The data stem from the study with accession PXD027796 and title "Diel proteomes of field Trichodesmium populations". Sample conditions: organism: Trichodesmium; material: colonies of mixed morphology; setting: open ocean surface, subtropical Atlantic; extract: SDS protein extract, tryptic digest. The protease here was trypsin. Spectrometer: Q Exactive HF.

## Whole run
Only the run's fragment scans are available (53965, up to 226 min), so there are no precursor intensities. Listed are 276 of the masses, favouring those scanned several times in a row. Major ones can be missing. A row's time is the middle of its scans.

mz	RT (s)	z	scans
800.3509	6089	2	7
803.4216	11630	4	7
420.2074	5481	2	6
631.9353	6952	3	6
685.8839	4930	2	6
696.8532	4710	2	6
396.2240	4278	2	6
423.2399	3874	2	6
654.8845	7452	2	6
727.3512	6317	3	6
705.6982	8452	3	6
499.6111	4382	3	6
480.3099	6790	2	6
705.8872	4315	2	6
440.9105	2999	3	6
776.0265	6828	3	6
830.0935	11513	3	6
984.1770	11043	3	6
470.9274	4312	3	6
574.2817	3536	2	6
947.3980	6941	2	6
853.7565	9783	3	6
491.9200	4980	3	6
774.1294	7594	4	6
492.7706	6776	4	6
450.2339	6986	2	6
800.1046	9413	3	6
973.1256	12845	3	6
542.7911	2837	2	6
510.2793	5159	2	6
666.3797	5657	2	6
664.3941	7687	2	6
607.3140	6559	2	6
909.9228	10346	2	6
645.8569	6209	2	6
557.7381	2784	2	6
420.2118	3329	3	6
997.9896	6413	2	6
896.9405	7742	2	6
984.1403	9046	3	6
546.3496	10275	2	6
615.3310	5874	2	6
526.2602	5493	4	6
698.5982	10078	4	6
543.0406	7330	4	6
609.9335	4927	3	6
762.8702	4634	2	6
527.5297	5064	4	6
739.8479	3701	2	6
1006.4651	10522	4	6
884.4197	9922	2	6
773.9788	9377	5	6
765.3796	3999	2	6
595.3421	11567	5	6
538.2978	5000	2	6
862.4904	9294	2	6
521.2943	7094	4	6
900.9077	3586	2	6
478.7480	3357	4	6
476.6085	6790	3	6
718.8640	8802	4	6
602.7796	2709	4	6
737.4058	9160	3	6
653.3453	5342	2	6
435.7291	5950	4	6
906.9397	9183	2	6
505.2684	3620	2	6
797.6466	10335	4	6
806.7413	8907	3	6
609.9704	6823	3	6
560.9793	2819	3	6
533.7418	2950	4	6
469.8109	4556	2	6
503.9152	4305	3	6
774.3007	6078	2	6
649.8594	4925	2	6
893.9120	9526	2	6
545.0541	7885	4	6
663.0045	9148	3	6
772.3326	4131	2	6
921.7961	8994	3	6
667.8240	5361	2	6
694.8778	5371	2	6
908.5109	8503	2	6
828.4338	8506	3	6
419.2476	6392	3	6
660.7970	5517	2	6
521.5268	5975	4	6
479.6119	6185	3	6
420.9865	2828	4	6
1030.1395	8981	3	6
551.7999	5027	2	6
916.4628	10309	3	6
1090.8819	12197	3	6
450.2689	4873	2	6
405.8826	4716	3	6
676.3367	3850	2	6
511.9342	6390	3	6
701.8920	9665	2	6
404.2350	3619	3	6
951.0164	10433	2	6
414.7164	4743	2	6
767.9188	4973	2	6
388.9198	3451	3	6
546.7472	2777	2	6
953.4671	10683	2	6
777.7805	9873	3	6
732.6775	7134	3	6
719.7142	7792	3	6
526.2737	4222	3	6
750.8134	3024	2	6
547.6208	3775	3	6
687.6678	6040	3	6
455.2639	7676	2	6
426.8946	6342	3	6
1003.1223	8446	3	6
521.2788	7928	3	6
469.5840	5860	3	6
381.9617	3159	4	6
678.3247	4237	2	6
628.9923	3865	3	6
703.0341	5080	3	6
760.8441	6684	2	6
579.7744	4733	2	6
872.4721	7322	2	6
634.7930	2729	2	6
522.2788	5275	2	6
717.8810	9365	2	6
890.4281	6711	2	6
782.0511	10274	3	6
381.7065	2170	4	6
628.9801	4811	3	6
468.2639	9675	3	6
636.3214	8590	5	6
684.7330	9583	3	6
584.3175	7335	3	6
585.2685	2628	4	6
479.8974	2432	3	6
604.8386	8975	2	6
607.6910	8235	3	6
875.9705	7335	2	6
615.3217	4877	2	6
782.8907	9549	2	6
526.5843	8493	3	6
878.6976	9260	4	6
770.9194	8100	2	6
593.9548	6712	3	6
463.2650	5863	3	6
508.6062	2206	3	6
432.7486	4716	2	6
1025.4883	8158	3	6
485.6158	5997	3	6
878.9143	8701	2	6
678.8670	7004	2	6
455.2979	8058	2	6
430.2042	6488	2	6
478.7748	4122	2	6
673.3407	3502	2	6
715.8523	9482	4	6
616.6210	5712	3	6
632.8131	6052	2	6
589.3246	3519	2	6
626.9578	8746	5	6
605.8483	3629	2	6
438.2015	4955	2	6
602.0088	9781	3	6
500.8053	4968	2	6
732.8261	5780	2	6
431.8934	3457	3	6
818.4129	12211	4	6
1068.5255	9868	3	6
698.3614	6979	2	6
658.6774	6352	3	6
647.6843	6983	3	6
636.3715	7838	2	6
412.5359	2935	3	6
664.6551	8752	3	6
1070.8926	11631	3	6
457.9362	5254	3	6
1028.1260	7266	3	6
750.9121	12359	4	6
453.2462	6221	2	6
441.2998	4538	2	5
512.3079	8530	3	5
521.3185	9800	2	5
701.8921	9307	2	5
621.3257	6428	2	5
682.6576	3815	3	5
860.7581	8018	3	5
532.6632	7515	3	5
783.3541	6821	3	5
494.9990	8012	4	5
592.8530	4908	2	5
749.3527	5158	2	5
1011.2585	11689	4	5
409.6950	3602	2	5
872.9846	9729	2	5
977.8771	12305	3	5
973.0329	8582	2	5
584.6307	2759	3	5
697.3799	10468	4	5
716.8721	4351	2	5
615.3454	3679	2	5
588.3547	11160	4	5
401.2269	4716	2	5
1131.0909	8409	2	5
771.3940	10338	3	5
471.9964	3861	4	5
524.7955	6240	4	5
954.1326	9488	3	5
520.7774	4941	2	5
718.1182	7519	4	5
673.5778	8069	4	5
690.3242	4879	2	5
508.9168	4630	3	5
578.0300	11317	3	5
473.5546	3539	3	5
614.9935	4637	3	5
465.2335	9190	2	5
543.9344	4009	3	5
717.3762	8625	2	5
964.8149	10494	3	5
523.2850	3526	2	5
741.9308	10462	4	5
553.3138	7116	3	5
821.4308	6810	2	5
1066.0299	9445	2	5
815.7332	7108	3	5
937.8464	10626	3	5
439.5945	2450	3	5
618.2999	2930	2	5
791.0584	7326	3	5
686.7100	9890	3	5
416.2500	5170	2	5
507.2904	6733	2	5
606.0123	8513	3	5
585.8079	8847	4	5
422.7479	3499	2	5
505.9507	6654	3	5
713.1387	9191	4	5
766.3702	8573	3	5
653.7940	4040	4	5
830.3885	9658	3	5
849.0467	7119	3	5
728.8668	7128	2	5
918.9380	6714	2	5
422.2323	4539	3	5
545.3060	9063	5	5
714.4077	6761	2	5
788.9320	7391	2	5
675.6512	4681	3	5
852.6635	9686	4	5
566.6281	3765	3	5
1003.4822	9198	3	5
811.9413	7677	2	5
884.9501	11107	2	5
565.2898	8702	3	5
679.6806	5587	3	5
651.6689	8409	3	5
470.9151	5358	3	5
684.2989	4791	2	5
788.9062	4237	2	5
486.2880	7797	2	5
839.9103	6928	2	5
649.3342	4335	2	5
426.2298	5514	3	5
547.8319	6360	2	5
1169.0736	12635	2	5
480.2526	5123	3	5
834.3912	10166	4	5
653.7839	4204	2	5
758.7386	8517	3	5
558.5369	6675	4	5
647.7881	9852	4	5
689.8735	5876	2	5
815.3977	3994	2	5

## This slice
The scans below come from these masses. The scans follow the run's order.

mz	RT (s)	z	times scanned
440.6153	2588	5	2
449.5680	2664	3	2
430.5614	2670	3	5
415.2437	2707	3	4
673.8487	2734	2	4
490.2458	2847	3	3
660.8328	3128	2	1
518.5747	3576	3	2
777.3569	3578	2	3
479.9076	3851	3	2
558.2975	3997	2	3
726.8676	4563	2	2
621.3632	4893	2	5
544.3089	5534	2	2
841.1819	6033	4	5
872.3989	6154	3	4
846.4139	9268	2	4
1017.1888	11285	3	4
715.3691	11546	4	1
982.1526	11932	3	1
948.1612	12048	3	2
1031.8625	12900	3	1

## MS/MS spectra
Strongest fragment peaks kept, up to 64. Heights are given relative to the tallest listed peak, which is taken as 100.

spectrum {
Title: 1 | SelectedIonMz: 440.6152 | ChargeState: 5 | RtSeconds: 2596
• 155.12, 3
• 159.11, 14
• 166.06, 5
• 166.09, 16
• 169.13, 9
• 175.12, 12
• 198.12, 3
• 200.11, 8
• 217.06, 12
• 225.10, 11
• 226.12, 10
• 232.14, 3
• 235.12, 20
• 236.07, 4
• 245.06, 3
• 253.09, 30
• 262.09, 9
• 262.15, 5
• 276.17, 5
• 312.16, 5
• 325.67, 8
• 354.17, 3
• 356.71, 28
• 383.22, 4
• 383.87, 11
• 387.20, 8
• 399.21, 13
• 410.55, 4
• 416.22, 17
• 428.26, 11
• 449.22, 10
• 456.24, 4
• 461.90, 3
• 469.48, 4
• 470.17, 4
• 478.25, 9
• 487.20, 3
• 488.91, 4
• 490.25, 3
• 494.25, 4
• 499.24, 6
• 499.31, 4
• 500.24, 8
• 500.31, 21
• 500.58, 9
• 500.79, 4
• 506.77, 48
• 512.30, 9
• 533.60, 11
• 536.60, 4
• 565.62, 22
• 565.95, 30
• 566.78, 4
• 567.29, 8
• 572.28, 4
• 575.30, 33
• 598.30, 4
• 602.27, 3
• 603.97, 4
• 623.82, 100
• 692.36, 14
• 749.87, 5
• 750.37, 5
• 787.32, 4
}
Annotated peaks: 175.12 -> y(1) +R, 232.14 -> y(2) +G, 428.26 -> y(4) +PV, 356.71 -> y(7)++ +GRA, 478.25 -> y(10)++ +GGE, 506.77 -> y(11)++ +G, 575.30 -> y(12)++ +H, 383.87 -> y(12)+++, 623.82 -> y(13)++ +P, 416.22 -> y(13)+++, 692.36 -> y(14)++ +H, 461.90 -> y(14)+++, 749.87 -> y(15)++ +D, 565.62 -> y(17)+++ +PV, 566.78 -> y(12)-NH3++, 226.12 -> b(3)-H2O, 487.20 -> b(5)-H2O, 225.10 -> internal-DH-CO, 235.12 -> internal-HP, 253.09 -> internal-DH, 262.09 -> internal-M(ox)N, 312.16 -> internal-PVD, 449.22 -> internal-PVDH, 565.95 -> y(17)+++ isotope, 750.37 -> y(15)++ isotope
Peptide call: GSVM(ox)NPVDHPHGGGEGRAPVGR (prob. 0.99)

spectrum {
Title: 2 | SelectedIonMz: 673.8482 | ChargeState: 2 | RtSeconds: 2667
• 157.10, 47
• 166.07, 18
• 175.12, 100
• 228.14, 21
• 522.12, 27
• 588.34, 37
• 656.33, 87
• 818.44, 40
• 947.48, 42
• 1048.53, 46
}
Annotated peaks: 175.12 -> y(1) +R, 588.34 -> y(4) +LK(cam)D, 818.44 -> y(6) +TE, 947.48 -> y(7) +E, 1048.53 -> y(8) +T, 157.10 -> b(2) +VG, 228.14 -> b(3) +A
Peptide call: VGAATETELK(cam)DR (prob. 0.60); else VGAATETELKD(cam)R (prob. 0.10)
Localization is not certain.

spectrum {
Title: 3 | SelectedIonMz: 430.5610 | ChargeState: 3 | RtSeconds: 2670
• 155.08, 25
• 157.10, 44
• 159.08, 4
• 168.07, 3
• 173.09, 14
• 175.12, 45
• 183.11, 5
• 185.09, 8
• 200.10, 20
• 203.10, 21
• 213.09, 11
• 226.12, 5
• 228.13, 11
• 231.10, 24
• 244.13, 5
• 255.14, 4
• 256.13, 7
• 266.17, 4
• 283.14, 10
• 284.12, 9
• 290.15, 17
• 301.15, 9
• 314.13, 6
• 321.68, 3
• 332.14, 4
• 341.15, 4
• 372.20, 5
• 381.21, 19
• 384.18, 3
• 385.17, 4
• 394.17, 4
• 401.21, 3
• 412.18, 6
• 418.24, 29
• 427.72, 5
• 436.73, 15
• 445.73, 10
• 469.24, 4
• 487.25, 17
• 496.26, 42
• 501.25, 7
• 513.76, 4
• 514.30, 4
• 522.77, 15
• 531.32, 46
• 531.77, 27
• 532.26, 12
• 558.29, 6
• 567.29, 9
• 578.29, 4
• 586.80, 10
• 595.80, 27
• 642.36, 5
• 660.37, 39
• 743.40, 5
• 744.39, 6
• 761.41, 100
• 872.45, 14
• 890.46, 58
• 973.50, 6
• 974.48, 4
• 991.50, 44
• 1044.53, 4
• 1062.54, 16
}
Annotated peaks: 175.12 -> y(1) +R, 290.15 -> y(2) +D, 418.24 -> y(3) +K, 531.32 -> y(4) +L, 266.17 -> y(4)++, 660.37 -> y(5) +E, 761.41 -> y(6) +T, 381.21 -> y(6)++, 890.46 -> y(7) +E, 445.73 -> y(7)++, 991.50 -> y(8) +T, 496.26 -> y(8)++, 1062.54 -> y(9) +A, 531.77 -> y(9)++, 567.29 -> y(10)++ +A, 595.80 -> y(11)++ +G, 157.10 -> b(2) +VG, 228.13 -> b(3) +A, 401.21 -> y(3)-NH3, 642.36 -> y(5)-H2O, 321.68 -> y(5)-H2O++, 743.40 -> y(6)-H2O, 744.39 -> y(6)-NH3, 372.20 -> y(6)-H2O++, 436.73 -> y(7)-H2O++, 973.50 -> y(8)-H2O, 974.48 -> y(8)-NH3, 487.25 -> y(8)-H2O++, 1044.53 -> y(9)-H2O, 522.77 -> y(9)-H2O++, 586.80 -> y(11)-H2O++, 155.08 -> internal-AT-H2O, 173.09 -> internal-AT, 200.10 -> internal-GAA, 203.10 -> internal-TE-CO, 213.09 -> internal-TE-H2O, 231.10 -> internal-TE, 244.13 -> internal-KD, 301.15 -> internal-GAAT, 314.13 -> internal-TET-H2O, 332.14 -> internal-TET
Peptide call: VGAATETELKDR (prob. 0.99)

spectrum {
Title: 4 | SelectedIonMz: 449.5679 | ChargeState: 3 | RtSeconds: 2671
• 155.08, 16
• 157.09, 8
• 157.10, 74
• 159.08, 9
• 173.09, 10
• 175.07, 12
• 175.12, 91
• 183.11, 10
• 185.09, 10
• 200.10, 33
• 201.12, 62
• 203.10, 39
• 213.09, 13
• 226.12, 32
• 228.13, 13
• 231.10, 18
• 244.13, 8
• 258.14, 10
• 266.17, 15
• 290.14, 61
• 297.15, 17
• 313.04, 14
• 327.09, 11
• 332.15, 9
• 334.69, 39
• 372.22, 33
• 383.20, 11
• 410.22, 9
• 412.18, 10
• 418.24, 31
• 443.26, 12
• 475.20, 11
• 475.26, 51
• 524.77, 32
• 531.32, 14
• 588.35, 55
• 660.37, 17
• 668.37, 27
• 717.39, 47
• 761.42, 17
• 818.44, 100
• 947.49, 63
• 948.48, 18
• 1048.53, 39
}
Annotated peaks: 175.12 -> y(1) +R, 290.14 -> y(2) +D, 475.26 -> y(3) +K(cam), 588.35 -> y(4) +L, 717.39 -> y(5) +E, 818.44 -> y(6) +T, 1048.53 -> y(8) +TE, 524.77 -> y(8)++, 157.10 -> b(2) +VG, 228.13 -> b(3) +A, 155.08 -> internal-AT-H2O, 173.09 -> internal-AT, 200.10 -> internal-GAA, 203.10 -> internal-TE-CO, 213.09 -> internal-TE-H2O, 226.12 -> internal-AAT-H2O, 231.10 -> internal-TE, 244.13 -> internal-AAT, 332.15 -> internal-TET
Peptide call: VGAATETELK(cam)DR (prob. 0.40); else VGAATETE(cam)LKDR (prob. 0.25); else VGAATE(cam)TELKDR (prob. 0.05)
Localization is not certain.

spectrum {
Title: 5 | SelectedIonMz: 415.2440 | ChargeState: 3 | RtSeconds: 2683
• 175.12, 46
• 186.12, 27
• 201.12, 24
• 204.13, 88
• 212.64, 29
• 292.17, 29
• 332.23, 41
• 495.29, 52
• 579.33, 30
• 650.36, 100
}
Annotated peaks: 204.13 -> y(2) +GK, 332.23 -> y(3) +K, 495.29 -> y(4) +Y, 212.64 -> b(4)++, 650.36 -> b(6) +PE, 186.12 -> y(2)-H2O, 292.17 -> internal-YK
Peptide call: AVRPPEVYKGK (prob. 0.99)

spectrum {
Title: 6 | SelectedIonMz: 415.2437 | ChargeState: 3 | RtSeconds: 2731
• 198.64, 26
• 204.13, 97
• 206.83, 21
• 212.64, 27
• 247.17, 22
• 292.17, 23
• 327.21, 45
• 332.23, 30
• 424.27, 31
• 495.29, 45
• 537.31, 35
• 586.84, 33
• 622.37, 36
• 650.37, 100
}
Same precursor as scan 5. The peaks in common include scan 5's b(4)++, b(6), y(2), y(3) and y(4).
Annotated peaks: 204.13 -> y(2) +GK, 332.23 -> y(3) +K, 495.29 -> y(4) +Y, 537.31 -> y(9)++, 586.84 -> y(10)++ +V, 327.21 -> b(3) +AVR, 424.27 -> b(4) +P, 212.64 -> b(4)++, 650.37 -> b(6) +PE, 622.37 -> a(6), 292.17 -> internal-YK
Peptide call: AVRPPEVYKGK (prob. 0.99)

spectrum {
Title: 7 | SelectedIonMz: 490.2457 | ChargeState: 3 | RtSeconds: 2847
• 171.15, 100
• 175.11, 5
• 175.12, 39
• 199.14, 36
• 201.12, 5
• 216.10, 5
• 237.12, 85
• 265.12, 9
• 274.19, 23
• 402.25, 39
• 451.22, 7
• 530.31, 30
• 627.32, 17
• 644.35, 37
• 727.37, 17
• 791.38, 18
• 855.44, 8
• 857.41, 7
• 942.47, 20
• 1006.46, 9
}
Annotated peaks: 175.12 -> y(1) +R, 274.19 -> y(2) +V, 402.25 -> y(3) +Q, 530.31 -> y(4) +Q, 644.35 -> y(5) +N, 791.38 -> y(6) +M(ox), 199.14 -> b(2) +VV, 627.32 -> y(5)-NH3, 855.44 -> y(7)-CH4SO, 942.47 -> y(8)-CH4SO, 171.15 -> a(2), 201.12 -> internal-VT, 216.10 -> internal-SQ, 237.12 -> internal-TY-CO, 265.12 -> internal-TY
Peptide call: VVTYSQM(ox)NQQVR (prob. 0.99)

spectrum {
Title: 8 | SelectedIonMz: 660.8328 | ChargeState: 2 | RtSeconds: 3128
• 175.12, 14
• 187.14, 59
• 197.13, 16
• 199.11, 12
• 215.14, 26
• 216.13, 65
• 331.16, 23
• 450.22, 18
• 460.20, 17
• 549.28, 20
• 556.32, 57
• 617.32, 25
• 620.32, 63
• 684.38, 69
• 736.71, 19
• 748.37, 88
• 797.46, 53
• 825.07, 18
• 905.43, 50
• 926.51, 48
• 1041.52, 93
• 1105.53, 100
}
Annotated peaks: 175.12 -> y(1) +R, 450.22 -> y(3) +M(ox)Q, 549.28 -> y(4) +V, 620.32 -> y(5) +A, 748.37 -> y(6) +Q, 1105.53 -> y(9) +DEL, 617.32 -> y(10)++ +K, 216.13 -> b(2) +SK, 331.16 -> b(3) +D, 460.20 -> b(4) +E, 556.32 -> y(5)-CH4SO, 684.38 -> y(6)-CH4SO, 797.46 -> y(7)-CH4SO, 926.51 -> y(8)-CH4SO, 199.11 -> b(2)-NH3
Peptide call: SKDELQAVM(ox)QR (prob. 0.99)

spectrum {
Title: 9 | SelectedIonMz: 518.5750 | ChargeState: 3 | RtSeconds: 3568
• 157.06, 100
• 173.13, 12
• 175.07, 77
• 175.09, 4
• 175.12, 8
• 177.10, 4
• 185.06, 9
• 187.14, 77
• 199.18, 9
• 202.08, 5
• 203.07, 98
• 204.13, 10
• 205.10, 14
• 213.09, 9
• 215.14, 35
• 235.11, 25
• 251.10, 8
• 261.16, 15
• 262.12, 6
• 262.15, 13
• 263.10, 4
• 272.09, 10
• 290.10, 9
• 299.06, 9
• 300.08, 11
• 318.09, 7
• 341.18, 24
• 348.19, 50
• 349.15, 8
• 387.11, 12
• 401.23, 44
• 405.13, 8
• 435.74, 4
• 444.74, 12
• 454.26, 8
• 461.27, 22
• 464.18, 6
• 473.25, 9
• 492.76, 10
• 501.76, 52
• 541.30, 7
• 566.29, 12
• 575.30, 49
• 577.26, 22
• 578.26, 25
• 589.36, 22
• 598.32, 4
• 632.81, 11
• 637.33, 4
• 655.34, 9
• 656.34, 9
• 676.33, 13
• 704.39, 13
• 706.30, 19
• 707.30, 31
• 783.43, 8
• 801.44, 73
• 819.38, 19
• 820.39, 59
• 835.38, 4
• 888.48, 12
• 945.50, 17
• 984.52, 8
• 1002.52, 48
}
Annotated peaks: 204.13 -> y(2) +GK, 261.16 -> y(3) +G, 348.19 -> y(4) +S, 461.27 -> y(5) +I, 589.36 -> y(6) +K, 704.39 -> y(7) +D, 801.44 -> y(8) +P, 401.23 -> y(8)++, 888.48 -> y(9) +S, 444.74 -> y(9)++, 945.50 -> y(10) +G, 473.25 -> y(10)++, 1002.52 -> y(11) +G, 501.76 -> y(11)++, 575.30 -> y(12)++ +F, 632.81 -> y(13)++ +D, 676.33 -> y(14)++ +S, 203.07 -> b(2) +SD, 290.10 -> b(3) +S, 405.13 -> b(4) +D, 783.43 -> y(8)-H2O, 435.74 -> y(9)-H2O++, 984.52 -> y(11)-H2O, 492.76 -> y(11)-H2O++, 566.29 -> y(12)-H2O++, 185.06 -> b(2)-H2O, 272.09 -> b(3)-H2O, 387.11 -> b(4)-H2O, 175.07 -> a(2), 177.10 -> internal-FG-CO, 202.08 -> internal-GGS, 205.10 -> internal-FG, 213.09 -> internal-PD, 235.11 -> internal-DF-CO, 263.10 -> internal-DF, 300.08 -> internal-DSD-H2O, 318.09 -> internal-DSD, 341.18 -> internal-PDK, 349.15 -> internal-FGGS, 454.26 -> internal-PDKI, 598.32 -> internal-PDKISG
Peptide call: SDSDFGGSPDKISGGK (prob. 0.99)

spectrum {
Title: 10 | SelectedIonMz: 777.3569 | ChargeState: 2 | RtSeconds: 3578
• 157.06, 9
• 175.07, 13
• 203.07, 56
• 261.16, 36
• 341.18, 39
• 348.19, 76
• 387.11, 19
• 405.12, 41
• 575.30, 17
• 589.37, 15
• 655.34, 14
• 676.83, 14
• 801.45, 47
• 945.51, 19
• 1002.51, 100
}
The same neutral mass as scan 9, in a different charge state and at about the same time. Recurring here: scan 9's b(4), y(3), y(4), y(6), y(8), y(10), y(11) and y(12)++.
Annotated peaks: 261.16 -> y(3) +GGK, 348.19 -> y(4) +S, 589.37 -> y(6) +KI, 801.45 -> y(8) +PD, 945.51 -> y(10) +GS, 1002.51 -> y(11) +G, 575.30 -> y(12)++ +F, 203.07 -> b(2) +SD, 405.12 -> b(4) +SD, 387.11 -> b(4)-H2O, 175.07 -> a(2), 341.18 -> internal-PDK
Peptide call: SDSDFGGSPDKISGGK (prob. 0.99)

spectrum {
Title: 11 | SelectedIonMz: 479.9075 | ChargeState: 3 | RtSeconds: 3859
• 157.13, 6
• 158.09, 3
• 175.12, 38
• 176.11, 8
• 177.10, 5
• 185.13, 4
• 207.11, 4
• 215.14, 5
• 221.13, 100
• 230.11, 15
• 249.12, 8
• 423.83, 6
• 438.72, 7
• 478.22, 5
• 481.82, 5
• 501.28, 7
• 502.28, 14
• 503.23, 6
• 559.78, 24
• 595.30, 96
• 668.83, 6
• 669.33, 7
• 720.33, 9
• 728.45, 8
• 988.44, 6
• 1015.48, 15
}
Annotated peaks: 175.12 -> y(1) +R, 478.22 -> y(4) +TSD, 720.33 -> y(7) +GNA, 438.72 -> y(8)++ +R, 503.23 -> y(9)++ +E, 559.78 -> y(10)++ +L, 595.30 -> y(11)++ +A, 668.83 -> y(12)++ +F, 249.12 -> b(2) +TF, 158.09 -> y(1)-NH3, 988.44 -> y(9)-NH3, 221.13 -> a(2), 157.13 -> internal-AL-CO, 185.13 -> internal-AL, 669.33 -> y(12)++ isotope
Peptide call: TFALERGNATSDR (prob. 0.99)

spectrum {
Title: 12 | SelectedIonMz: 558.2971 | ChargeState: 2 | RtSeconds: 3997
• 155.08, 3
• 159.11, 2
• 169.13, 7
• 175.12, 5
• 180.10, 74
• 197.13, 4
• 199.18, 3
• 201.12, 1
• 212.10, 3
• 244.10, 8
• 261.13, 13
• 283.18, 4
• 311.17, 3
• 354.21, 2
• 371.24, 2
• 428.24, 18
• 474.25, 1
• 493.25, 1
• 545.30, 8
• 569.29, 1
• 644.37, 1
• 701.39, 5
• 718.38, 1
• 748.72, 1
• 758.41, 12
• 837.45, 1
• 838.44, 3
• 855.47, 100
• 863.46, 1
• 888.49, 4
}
Annotated peaks: 175.12 -> y(1) +R, 371.24 -> y(3) +PV, 545.30 -> y(5) +SS, 644.37 -> y(6) +V, 701.39 -> y(7) +G, 758.41 -> y(8) +G, 855.47 -> y(9) +P, 428.24 -> y(9)++, 261.13 -> b(2) +LM(ox), 354.21 -> y(3)-NH3, 837.45 -> y(9)-H2O, 838.44 -> y(9)-NH3, 197.13 -> b(2)-CH4SO, 155.08 -> internal-PG, 212.10 -> internal-PGG, 311.17 -> internal-PGGV
Peptide call: LM(ox)PGGVSSPVR (prob. 0.99)

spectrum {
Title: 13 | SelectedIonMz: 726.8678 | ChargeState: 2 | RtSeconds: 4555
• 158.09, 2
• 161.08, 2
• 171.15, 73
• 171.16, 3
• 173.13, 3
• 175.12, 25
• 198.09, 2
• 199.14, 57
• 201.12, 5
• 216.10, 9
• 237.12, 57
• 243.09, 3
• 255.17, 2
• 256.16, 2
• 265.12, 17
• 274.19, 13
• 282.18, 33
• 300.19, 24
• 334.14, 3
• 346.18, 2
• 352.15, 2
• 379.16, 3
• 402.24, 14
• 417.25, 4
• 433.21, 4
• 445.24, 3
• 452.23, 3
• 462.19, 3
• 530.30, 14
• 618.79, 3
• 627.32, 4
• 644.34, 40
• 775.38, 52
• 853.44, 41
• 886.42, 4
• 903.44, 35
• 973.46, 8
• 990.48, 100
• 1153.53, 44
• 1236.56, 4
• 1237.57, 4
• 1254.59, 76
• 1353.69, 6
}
Against scan 7, the neutral mass is about 15.99 Da lighter. The peaks in common include scan 7's b(2), y(1), y(2), y(3), y(4) and y(5). Moved by the same mass: scan 7's y(6) to 775.38.
Annotated peaks: 175.12 -> y(1) +R, 274.19 -> y(2) +V, 402.24 -> y(3) +Q, 530.30 -> y(4) +Q, 644.34 -> y(5) +N, 775.38 -> y(6) +M, 903.44 -> y(7) +Q, 452.23 -> y(7)++, 990.48 -> y(8) +S, 1153.53 -> y(9) +Y, 1254.59 -> y(10) +T, 199.14 -> b(2) +VV, 300.19 -> b(3) +T, 158.09 -> y(1)-NH3, 627.32 -> y(5)-NH3, 886.42 -> y(7)-NH3, 973.46 -> y(8)-NH3, 1236.56 -> y(10)-H2O, 1237.57 -> y(10)-NH3, 618.79 -> y(10)-H2O++, 282.18 -> b(3)-H2O, 445.24 -> b(4)-H2O, 171.15 -> a(2), 173.13 -> internal-VT-CO, 198.09 -> internal-SQ-H2O, 201.12 -> internal-VT, 216.10 -> internal-SQ, 237.12 -> internal-TY-CO, 265.12 -> internal-TY, 334.14 -> internal-TYS-H2O, 352.15 -> internal-TYS, 379.16 -> internal-YSQ
Peptide call: VVTYSQMNQQVR (prob. 0.99)

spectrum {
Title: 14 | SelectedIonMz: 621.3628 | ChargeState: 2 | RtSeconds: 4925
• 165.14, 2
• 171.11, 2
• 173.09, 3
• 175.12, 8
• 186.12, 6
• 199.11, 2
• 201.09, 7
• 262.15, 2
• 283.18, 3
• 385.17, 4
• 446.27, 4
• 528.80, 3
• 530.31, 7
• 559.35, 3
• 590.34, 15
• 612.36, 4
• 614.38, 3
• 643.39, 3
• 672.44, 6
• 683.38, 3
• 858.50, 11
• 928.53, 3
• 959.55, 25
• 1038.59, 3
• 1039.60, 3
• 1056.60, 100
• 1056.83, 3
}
Annotated peaks: 175.12 -> y(1) +R, 262.15 -> y(2) +S, 446.27 -> y(4) +AI, 559.35 -> y(5) +L, 672.44 -> y(6) +I, 858.50 -> y(8) +GE, 959.55 -> y(9) +T, 1056.60 -> y(10) +P, 528.80 -> y(10)++, 186.12 -> b(1) +(cam)-K, 283.18 -> b(2) +P, 683.38 -> b(6), 1038.59 -> y(10)-H2O, 612.36 -> prec-H2O++, 171.11 -> internal-PT-CO, 199.11 -> internal-PT, 385.17 -> internal-PTGE, 1039.60 -> y(10)-H2O isotope
Peptide call: (cam)-KPTGEILAISR (prob. 0.50); else K(cam)PTGEILAISR (prob. 0.40)
Localization is not certain.

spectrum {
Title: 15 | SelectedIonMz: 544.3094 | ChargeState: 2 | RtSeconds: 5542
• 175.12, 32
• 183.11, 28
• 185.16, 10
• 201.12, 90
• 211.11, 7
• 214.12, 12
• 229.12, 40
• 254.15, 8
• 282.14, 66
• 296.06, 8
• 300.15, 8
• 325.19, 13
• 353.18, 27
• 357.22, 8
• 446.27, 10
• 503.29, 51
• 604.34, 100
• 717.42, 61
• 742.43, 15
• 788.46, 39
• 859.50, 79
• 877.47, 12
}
Annotated peaks: 175.12 -> y(1) +R, 446.27 -> y(4) +ASL, 503.29 -> y(5) +G, 604.34 -> y(6) +T, 717.42 -> y(7) +L, 788.46 -> y(8) +A, 859.50 -> y(9) +A, 229.12 -> b(2) +EV, 300.15 -> b(3) +A, 357.22 -> y(3)-H2O, 211.11 -> b(2)-H2O, 282.14 -> b(3)-H2O, 353.18 -> b(4)-H2O, 201.12 -> a(2)
Peptide call: EVAALTGASLR (prob. 0.99)

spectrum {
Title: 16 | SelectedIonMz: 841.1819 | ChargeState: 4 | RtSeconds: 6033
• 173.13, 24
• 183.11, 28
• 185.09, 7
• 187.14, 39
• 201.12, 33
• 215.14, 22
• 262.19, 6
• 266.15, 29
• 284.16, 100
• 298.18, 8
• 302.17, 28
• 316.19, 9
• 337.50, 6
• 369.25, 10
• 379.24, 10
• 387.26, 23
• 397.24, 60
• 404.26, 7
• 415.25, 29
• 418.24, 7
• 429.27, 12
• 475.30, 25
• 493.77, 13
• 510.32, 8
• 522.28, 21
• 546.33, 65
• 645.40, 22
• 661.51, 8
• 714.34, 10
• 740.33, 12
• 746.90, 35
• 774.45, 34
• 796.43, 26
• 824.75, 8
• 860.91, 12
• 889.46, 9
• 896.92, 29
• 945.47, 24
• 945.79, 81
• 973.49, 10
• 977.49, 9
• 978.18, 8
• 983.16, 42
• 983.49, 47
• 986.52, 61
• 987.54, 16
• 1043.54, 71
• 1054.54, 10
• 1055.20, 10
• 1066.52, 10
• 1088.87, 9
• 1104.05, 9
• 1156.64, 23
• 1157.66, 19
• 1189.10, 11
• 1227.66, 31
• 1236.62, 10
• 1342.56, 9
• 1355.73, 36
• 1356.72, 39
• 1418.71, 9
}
Annotated peaks: 404.26 -> y(3) +TRK, 475.30 -> y(4) +A, 546.33 -> y(5) +A, 645.40 -> y(6) +V, 774.45 -> y(7) +E, 889.46 -> y(8) +D, 986.52 -> y(9) +P, 493.77 -> y(9)++, 1043.54 -> y(10) +G, 522.28 -> y(10)++, 1156.64 -> y(11) +L, 1227.66 -> y(12) +A, 1355.73 -> y(14) +GA, 746.90 -> y(15)++ +H, 796.43 -> y(16)++ +V, 945.47 -> y(28)+++, 983.16 -> y(29)+++ +I, 1054.54 -> y(31)+++ +TI, 201.12 -> b(2) +VT, 302.17 -> b(3) +T, 415.25 -> b(4) +I, 183.11 -> b(2)-H2O, 284.16 -> b(3)-H2O, 397.24 -> b(4)-H2O, 510.32 -> b(5)-H2O, 173.13 -> a(2), 387.26 -> a(4), 185.09 -> internal-SP, 187.14 -> internal-TI-CO, 215.14 -> internal-TI, 298.18 -> internal-TTI-H2O, 316.19 -> internal-TTI, 429.27 -> internal-TTII
Peptide call: VTTIIGYGSPNKADTHDVHGAALGPDEVAATRK (prob. 0.50); else VTTLIGYGSPNKADTHDVHGAALGPDEVAATRK (prob. 0.50)
These differ only by I and L, which have the same mass.

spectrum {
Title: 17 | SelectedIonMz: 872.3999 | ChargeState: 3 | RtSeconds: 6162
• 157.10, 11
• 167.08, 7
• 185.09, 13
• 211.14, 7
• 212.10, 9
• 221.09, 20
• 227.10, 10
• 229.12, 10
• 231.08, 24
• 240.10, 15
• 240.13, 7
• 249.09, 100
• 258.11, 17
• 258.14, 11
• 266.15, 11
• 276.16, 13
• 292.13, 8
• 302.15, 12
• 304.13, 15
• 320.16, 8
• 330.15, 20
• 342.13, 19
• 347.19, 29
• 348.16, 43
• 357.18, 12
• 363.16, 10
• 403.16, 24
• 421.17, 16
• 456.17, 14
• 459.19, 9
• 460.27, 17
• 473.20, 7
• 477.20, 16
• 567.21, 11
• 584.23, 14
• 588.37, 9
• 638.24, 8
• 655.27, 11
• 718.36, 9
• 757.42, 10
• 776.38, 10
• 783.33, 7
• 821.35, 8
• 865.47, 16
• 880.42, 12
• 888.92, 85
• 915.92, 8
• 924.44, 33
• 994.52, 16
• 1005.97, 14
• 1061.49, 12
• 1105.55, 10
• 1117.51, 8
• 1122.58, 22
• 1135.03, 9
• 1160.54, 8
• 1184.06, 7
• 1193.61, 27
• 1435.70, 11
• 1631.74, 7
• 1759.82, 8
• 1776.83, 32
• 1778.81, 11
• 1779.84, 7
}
Annotated peaks: 1122.58 -> y(9), 1193.61 -> y(10) +A, 1435.70 -> y(12) +NQ, 718.36 -> y(12)++, 1776.83 -> y(15) +PED, 888.92 -> y(15)++, 924.44 -> y(16)++ +A, 1005.97 -> y(17)++ +Y, 1184.06 -> y(20)++ +VEQ, 249.09 -> b(2) +M(ox)T, 348.16 -> b(3) +V, 477.20 -> b(4) +E, 258.14 -> y(2)-NH3, 1105.55 -> y(9)-NH3, 1759.82 -> y(15)-NH3, 880.42 -> y(15)-NH3++, 915.92 -> y(16)-NH3++, 1061.49 -> y(18)-NH3++, 231.08 -> b(2)-H2O, 330.15 -> b(3)-H2O, 459.19 -> b(4)-H2O, 821.35 -> b(7)-H2O, 221.09 -> a(2), 320.16 -> a(3)
Peptide call: M(ox)TVEQYAPEDNQAQEYDQLAQK (prob. 0.50)

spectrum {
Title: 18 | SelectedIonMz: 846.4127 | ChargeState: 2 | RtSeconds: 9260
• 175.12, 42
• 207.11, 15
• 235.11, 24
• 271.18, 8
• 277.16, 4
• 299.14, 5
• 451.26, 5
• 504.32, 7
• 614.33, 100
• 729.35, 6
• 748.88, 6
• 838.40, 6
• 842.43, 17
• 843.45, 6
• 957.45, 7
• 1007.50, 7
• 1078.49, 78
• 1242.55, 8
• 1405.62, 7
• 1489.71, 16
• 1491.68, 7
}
Annotated peaks: 175.12 -> y(1) +R, 451.26 -> y(3) +YL, 614.33 -> y(4) +Y, 729.35 -> y(5) +D, 842.43 -> y(6) +L, 957.45 -> y(7) +D, 235.11 -> b(2) +YA, 1078.49 -> b(9), 271.18 -> y(2)-NH3, 207.11 -> a(2), 277.16 -> internal-YL
Peptide call: YAAC(cam)IRDLDYYLR (prob. 0.99)

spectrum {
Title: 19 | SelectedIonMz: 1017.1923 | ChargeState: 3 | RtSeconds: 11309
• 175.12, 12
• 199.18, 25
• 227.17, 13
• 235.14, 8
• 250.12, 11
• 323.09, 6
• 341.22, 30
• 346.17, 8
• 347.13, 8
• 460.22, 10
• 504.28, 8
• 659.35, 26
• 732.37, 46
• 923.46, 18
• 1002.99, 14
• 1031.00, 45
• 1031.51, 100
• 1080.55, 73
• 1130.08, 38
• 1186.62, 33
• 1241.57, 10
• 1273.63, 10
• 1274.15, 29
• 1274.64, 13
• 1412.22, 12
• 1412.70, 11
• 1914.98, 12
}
Annotated peaks: 175.12 -> y(1) +R, 732.37 -> y(12)++, 923.46 -> y(16)++, 1031.00 -> y(19)++ +GGT, 1080.55 -> y(20)++ +V, 1273.63 -> y(23)++ +C(cam)LI, 1412.22 -> y(25)++ +NY, 227.17 -> b(2) +LI, 341.22 -> b(3) +N, 504.28 -> b(4) +Y, 659.35 -> y(11)-NH3++, 1186.62 -> b(11)-H2O, 199.18 -> a(2), 1031.51 -> y(19)++ isotope
Peptide call: LINYC(cam)LIVGGTGPLDEWGIAGARE(cam)VYR (prob. 0.15); else LINYC(cam)LIVGGTGPLDE(cam)WGIAGAREVYR (prob. 0.15)
Localization is not certain.

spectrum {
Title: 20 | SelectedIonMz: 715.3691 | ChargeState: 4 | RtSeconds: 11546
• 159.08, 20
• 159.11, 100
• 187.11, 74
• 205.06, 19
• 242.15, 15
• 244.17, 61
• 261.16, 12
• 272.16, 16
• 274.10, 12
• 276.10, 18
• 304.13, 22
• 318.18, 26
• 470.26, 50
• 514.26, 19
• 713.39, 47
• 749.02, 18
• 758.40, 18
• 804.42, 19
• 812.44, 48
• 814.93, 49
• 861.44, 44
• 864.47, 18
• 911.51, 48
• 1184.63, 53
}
Annotated peaks: 244.17 -> y(2) +PK, 187.11 -> y(3)++ +E, 470.26 -> y(4) +P, 713.39 -> y(6) +DK, 812.44 -> y(7) +V, 911.51 -> y(8) +V, 1184.63 -> y(10) +C(cam)I, 758.40 -> y(13)++ +TTE, 814.93 -> y(14)++ +L, 864.47 -> y(15)++ +V, 159.08 -> b(2) +SA, 272.16 -> b(3) +L, 514.26 -> b(5) +QN, 205.06 -> internal-GM(ox), 242.15 -> internal-LQ, 276.10 -> internal-AGM(ox), 304.13 -> internal-GM(ox)V
Peptide call: SALQNAASIAGM(ox)VLTTEC(cam)IVVDKPEPK (prob. 0.99)

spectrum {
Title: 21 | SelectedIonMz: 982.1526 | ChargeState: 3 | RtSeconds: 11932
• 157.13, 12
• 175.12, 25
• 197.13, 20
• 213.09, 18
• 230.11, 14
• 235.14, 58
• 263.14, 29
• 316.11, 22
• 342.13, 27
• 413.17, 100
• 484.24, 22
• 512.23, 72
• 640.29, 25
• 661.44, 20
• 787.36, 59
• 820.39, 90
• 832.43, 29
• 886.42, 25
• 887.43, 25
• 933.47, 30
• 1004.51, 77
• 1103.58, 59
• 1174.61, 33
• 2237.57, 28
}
Annotated peaks: 820.39 -> y(8), 933.47 -> y(9) +I, 1004.51 -> y(10) +A, 1103.58 -> y(11) +V, 1174.61 -> y(12) +A, 213.09 -> b(2) +PD, 342.13 -> b(3) +E, 413.17 -> b(4) +A, 512.23 -> b(5) +V, 640.29 -> b(6) +Q, 787.36 -> b(7) +F, 886.42 -> b(8) +V, 484.24 -> a(5), 230.11 -> internal-QT, 316.11 -> internal-DEA, 887.43 -> b(8) isotope
Peptide call: PDEAVQFVEQTQVDALAVAIGTSHGAYK (prob. 0.90)

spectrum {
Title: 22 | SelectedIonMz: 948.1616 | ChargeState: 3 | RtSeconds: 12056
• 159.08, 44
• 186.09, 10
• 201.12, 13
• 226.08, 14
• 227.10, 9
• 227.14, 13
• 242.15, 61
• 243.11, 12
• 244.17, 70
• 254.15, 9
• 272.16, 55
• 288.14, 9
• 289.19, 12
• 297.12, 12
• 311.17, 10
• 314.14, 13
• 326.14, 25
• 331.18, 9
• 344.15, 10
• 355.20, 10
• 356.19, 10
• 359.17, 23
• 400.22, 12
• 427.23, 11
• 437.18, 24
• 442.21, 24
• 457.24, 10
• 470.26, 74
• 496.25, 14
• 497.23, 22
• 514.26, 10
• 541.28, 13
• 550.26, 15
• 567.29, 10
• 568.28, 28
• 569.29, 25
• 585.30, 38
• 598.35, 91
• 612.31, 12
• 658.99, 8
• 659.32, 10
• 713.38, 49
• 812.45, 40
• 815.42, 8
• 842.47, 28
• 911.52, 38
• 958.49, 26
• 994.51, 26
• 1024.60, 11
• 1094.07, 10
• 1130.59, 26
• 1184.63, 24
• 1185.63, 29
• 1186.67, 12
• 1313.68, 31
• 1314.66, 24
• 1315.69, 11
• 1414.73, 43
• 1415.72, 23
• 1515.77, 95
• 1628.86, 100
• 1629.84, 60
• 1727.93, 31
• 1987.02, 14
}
Relative to scan 20, this peptide measures about 15.98 Da lighter. The peaks in common include scan 20's b(3), b(5), y(2), y(4), y(6), y(7), y(8) and y(10).
Annotated peaks: 244.17 -> y(2) +PK, 470.26 -> y(4) +PE, 598.35 -> y(5) +K, 713.38 -> y(6) +D, 812.45 -> y(7) +V, 911.52 -> y(8) +V, 1024.60 -> y(9) +I, 1184.63 -> y(10) +C(cam), 1313.68 -> y(11) +E, 1414.73 -> y(12) +T, 1515.77 -> y(13) +T, 1628.86 -> y(14) +L, 1727.93 -> y(15) +V, 958.49 -> y(17)++ +GM, 1987.02 -> y(18) +A, 1094.07 -> y(20)++ +SI, 159.08 -> b(2) +SA, 272.16 -> b(3) +L, 400.22 -> b(4) +Q, 514.26 -> b(5) +N, 585.30 -> b(6) +A, 227.14 -> y(2)-NH3, 355.20 -> y(3)-H2O, 254.15 -> b(3)-H2O, 496.25 -> b(5)-H2O, 497.23 -> b(5)-NH3, 567.29 -> b(6)-H2O, 568.28 -> b(6)-NH3, 186.09 -> internal-NA, 201.12 -> internal-SI, 227.10 -> internal-PE, 242.15 -> internal-LQ, 243.11 -> internal-QN, 288.14 -> internal-GMV, 314.14 -> internal-QNA, 344.15 -> internal-NAAS, 356.19 -> internal-LQN, 359.17 -> internal-AGMV, 427.23 -> internal-ALQN, 1185.63 -> y(10) isotope
Peptide call: SALQNAASIAGMVLTTEC(cam)IVVDKPEPK (prob. 0.99)

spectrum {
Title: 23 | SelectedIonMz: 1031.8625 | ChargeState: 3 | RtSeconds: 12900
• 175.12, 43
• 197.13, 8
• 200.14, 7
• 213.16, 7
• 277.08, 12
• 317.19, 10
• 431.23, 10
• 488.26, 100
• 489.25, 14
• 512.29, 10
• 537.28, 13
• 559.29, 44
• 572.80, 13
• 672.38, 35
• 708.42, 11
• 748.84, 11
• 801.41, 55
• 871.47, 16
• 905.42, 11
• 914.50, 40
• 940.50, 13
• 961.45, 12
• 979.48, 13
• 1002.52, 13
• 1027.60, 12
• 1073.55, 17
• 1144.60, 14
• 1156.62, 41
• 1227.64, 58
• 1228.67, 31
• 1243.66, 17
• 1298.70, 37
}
Annotated peaks: 175.12 -> y(1) +R, 317.19 -> y(3) +AA, 431.23 -> y(4) +N, 488.26 -> y(5) +G, 559.29 -> y(6) +A, 672.38 -> y(7) +L, 801.41 -> y(8) +E, 914.50 -> y(9) +L, 1027.60 -> y(10) +I, 1156.62 -> y(11) +E, 1298.70 -> y(13) +AA, 512.29 -> b(6), 708.42 -> b(8) +PV, 871.47 -> b(9) +Y, 1002.52 -> b(10) +M, 1073.55 -> b(11) +A, 537.28 -> b(11)++, 1144.60 -> b(12) +A, 572.80 -> b(12)++, 1243.66 -> b(13) +V, 197.13 -> internal-PV, 277.08 -> internal-M(ox)E
Peptide call: RVGAGAPVYMAAVM(ox)EYLAAEILELAGNAAR (prob. 0.99)

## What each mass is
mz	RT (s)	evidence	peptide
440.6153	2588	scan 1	GSVM(ox)NPVDHPHGGGEGRAPVGR
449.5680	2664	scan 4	VGAATETELK(cam)DR (only a guess)
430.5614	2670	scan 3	VGAATETELKDR
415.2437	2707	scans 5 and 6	AVRPPEVYKGK
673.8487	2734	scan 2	VGAATETELK(cam)DR (uncertain)
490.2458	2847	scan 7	VVTYSQM(ox)NQQVR
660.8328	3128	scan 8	SKDELQAVM(ox)QR
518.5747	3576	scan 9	SDSDFGGSPDKISGGK
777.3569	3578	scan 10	SDSDFGGSPDKISGGK
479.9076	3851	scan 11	TFALERGNATSDR
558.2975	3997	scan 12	LM(ox)PGGVSSPVR
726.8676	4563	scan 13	VVTYSQMNQQVR
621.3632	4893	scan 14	(cam)-KPTGEILAISR (site uncertain)
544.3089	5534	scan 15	EVAALTGASLR
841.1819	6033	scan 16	VTTIIGYGSPNKADTHDVHGAALGPDEVAATRK (I or L uncertain)
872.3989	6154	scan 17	M(ox)TVEQYAPEDNQAQEYDQLAQK (uncertain)
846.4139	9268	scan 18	YAAC(cam)IRDLDYYLR
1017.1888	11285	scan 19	LINYC(cam)LIVGGTGPLDEWGIAGARE(cam)VYR (only a guess)
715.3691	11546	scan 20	SALQNAASIAGM(ox)VLTTEC(cam)IVVDKPEPK
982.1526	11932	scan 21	PDEAVQFVEQTQVDALAVAIGTSHGAYK
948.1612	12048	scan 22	SALQNAASIAGMVLTTEC(cam)IVVDKPEPK
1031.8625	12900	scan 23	RVGAGAPVYMAAVM(ox)EYLAAEILELAGNAAR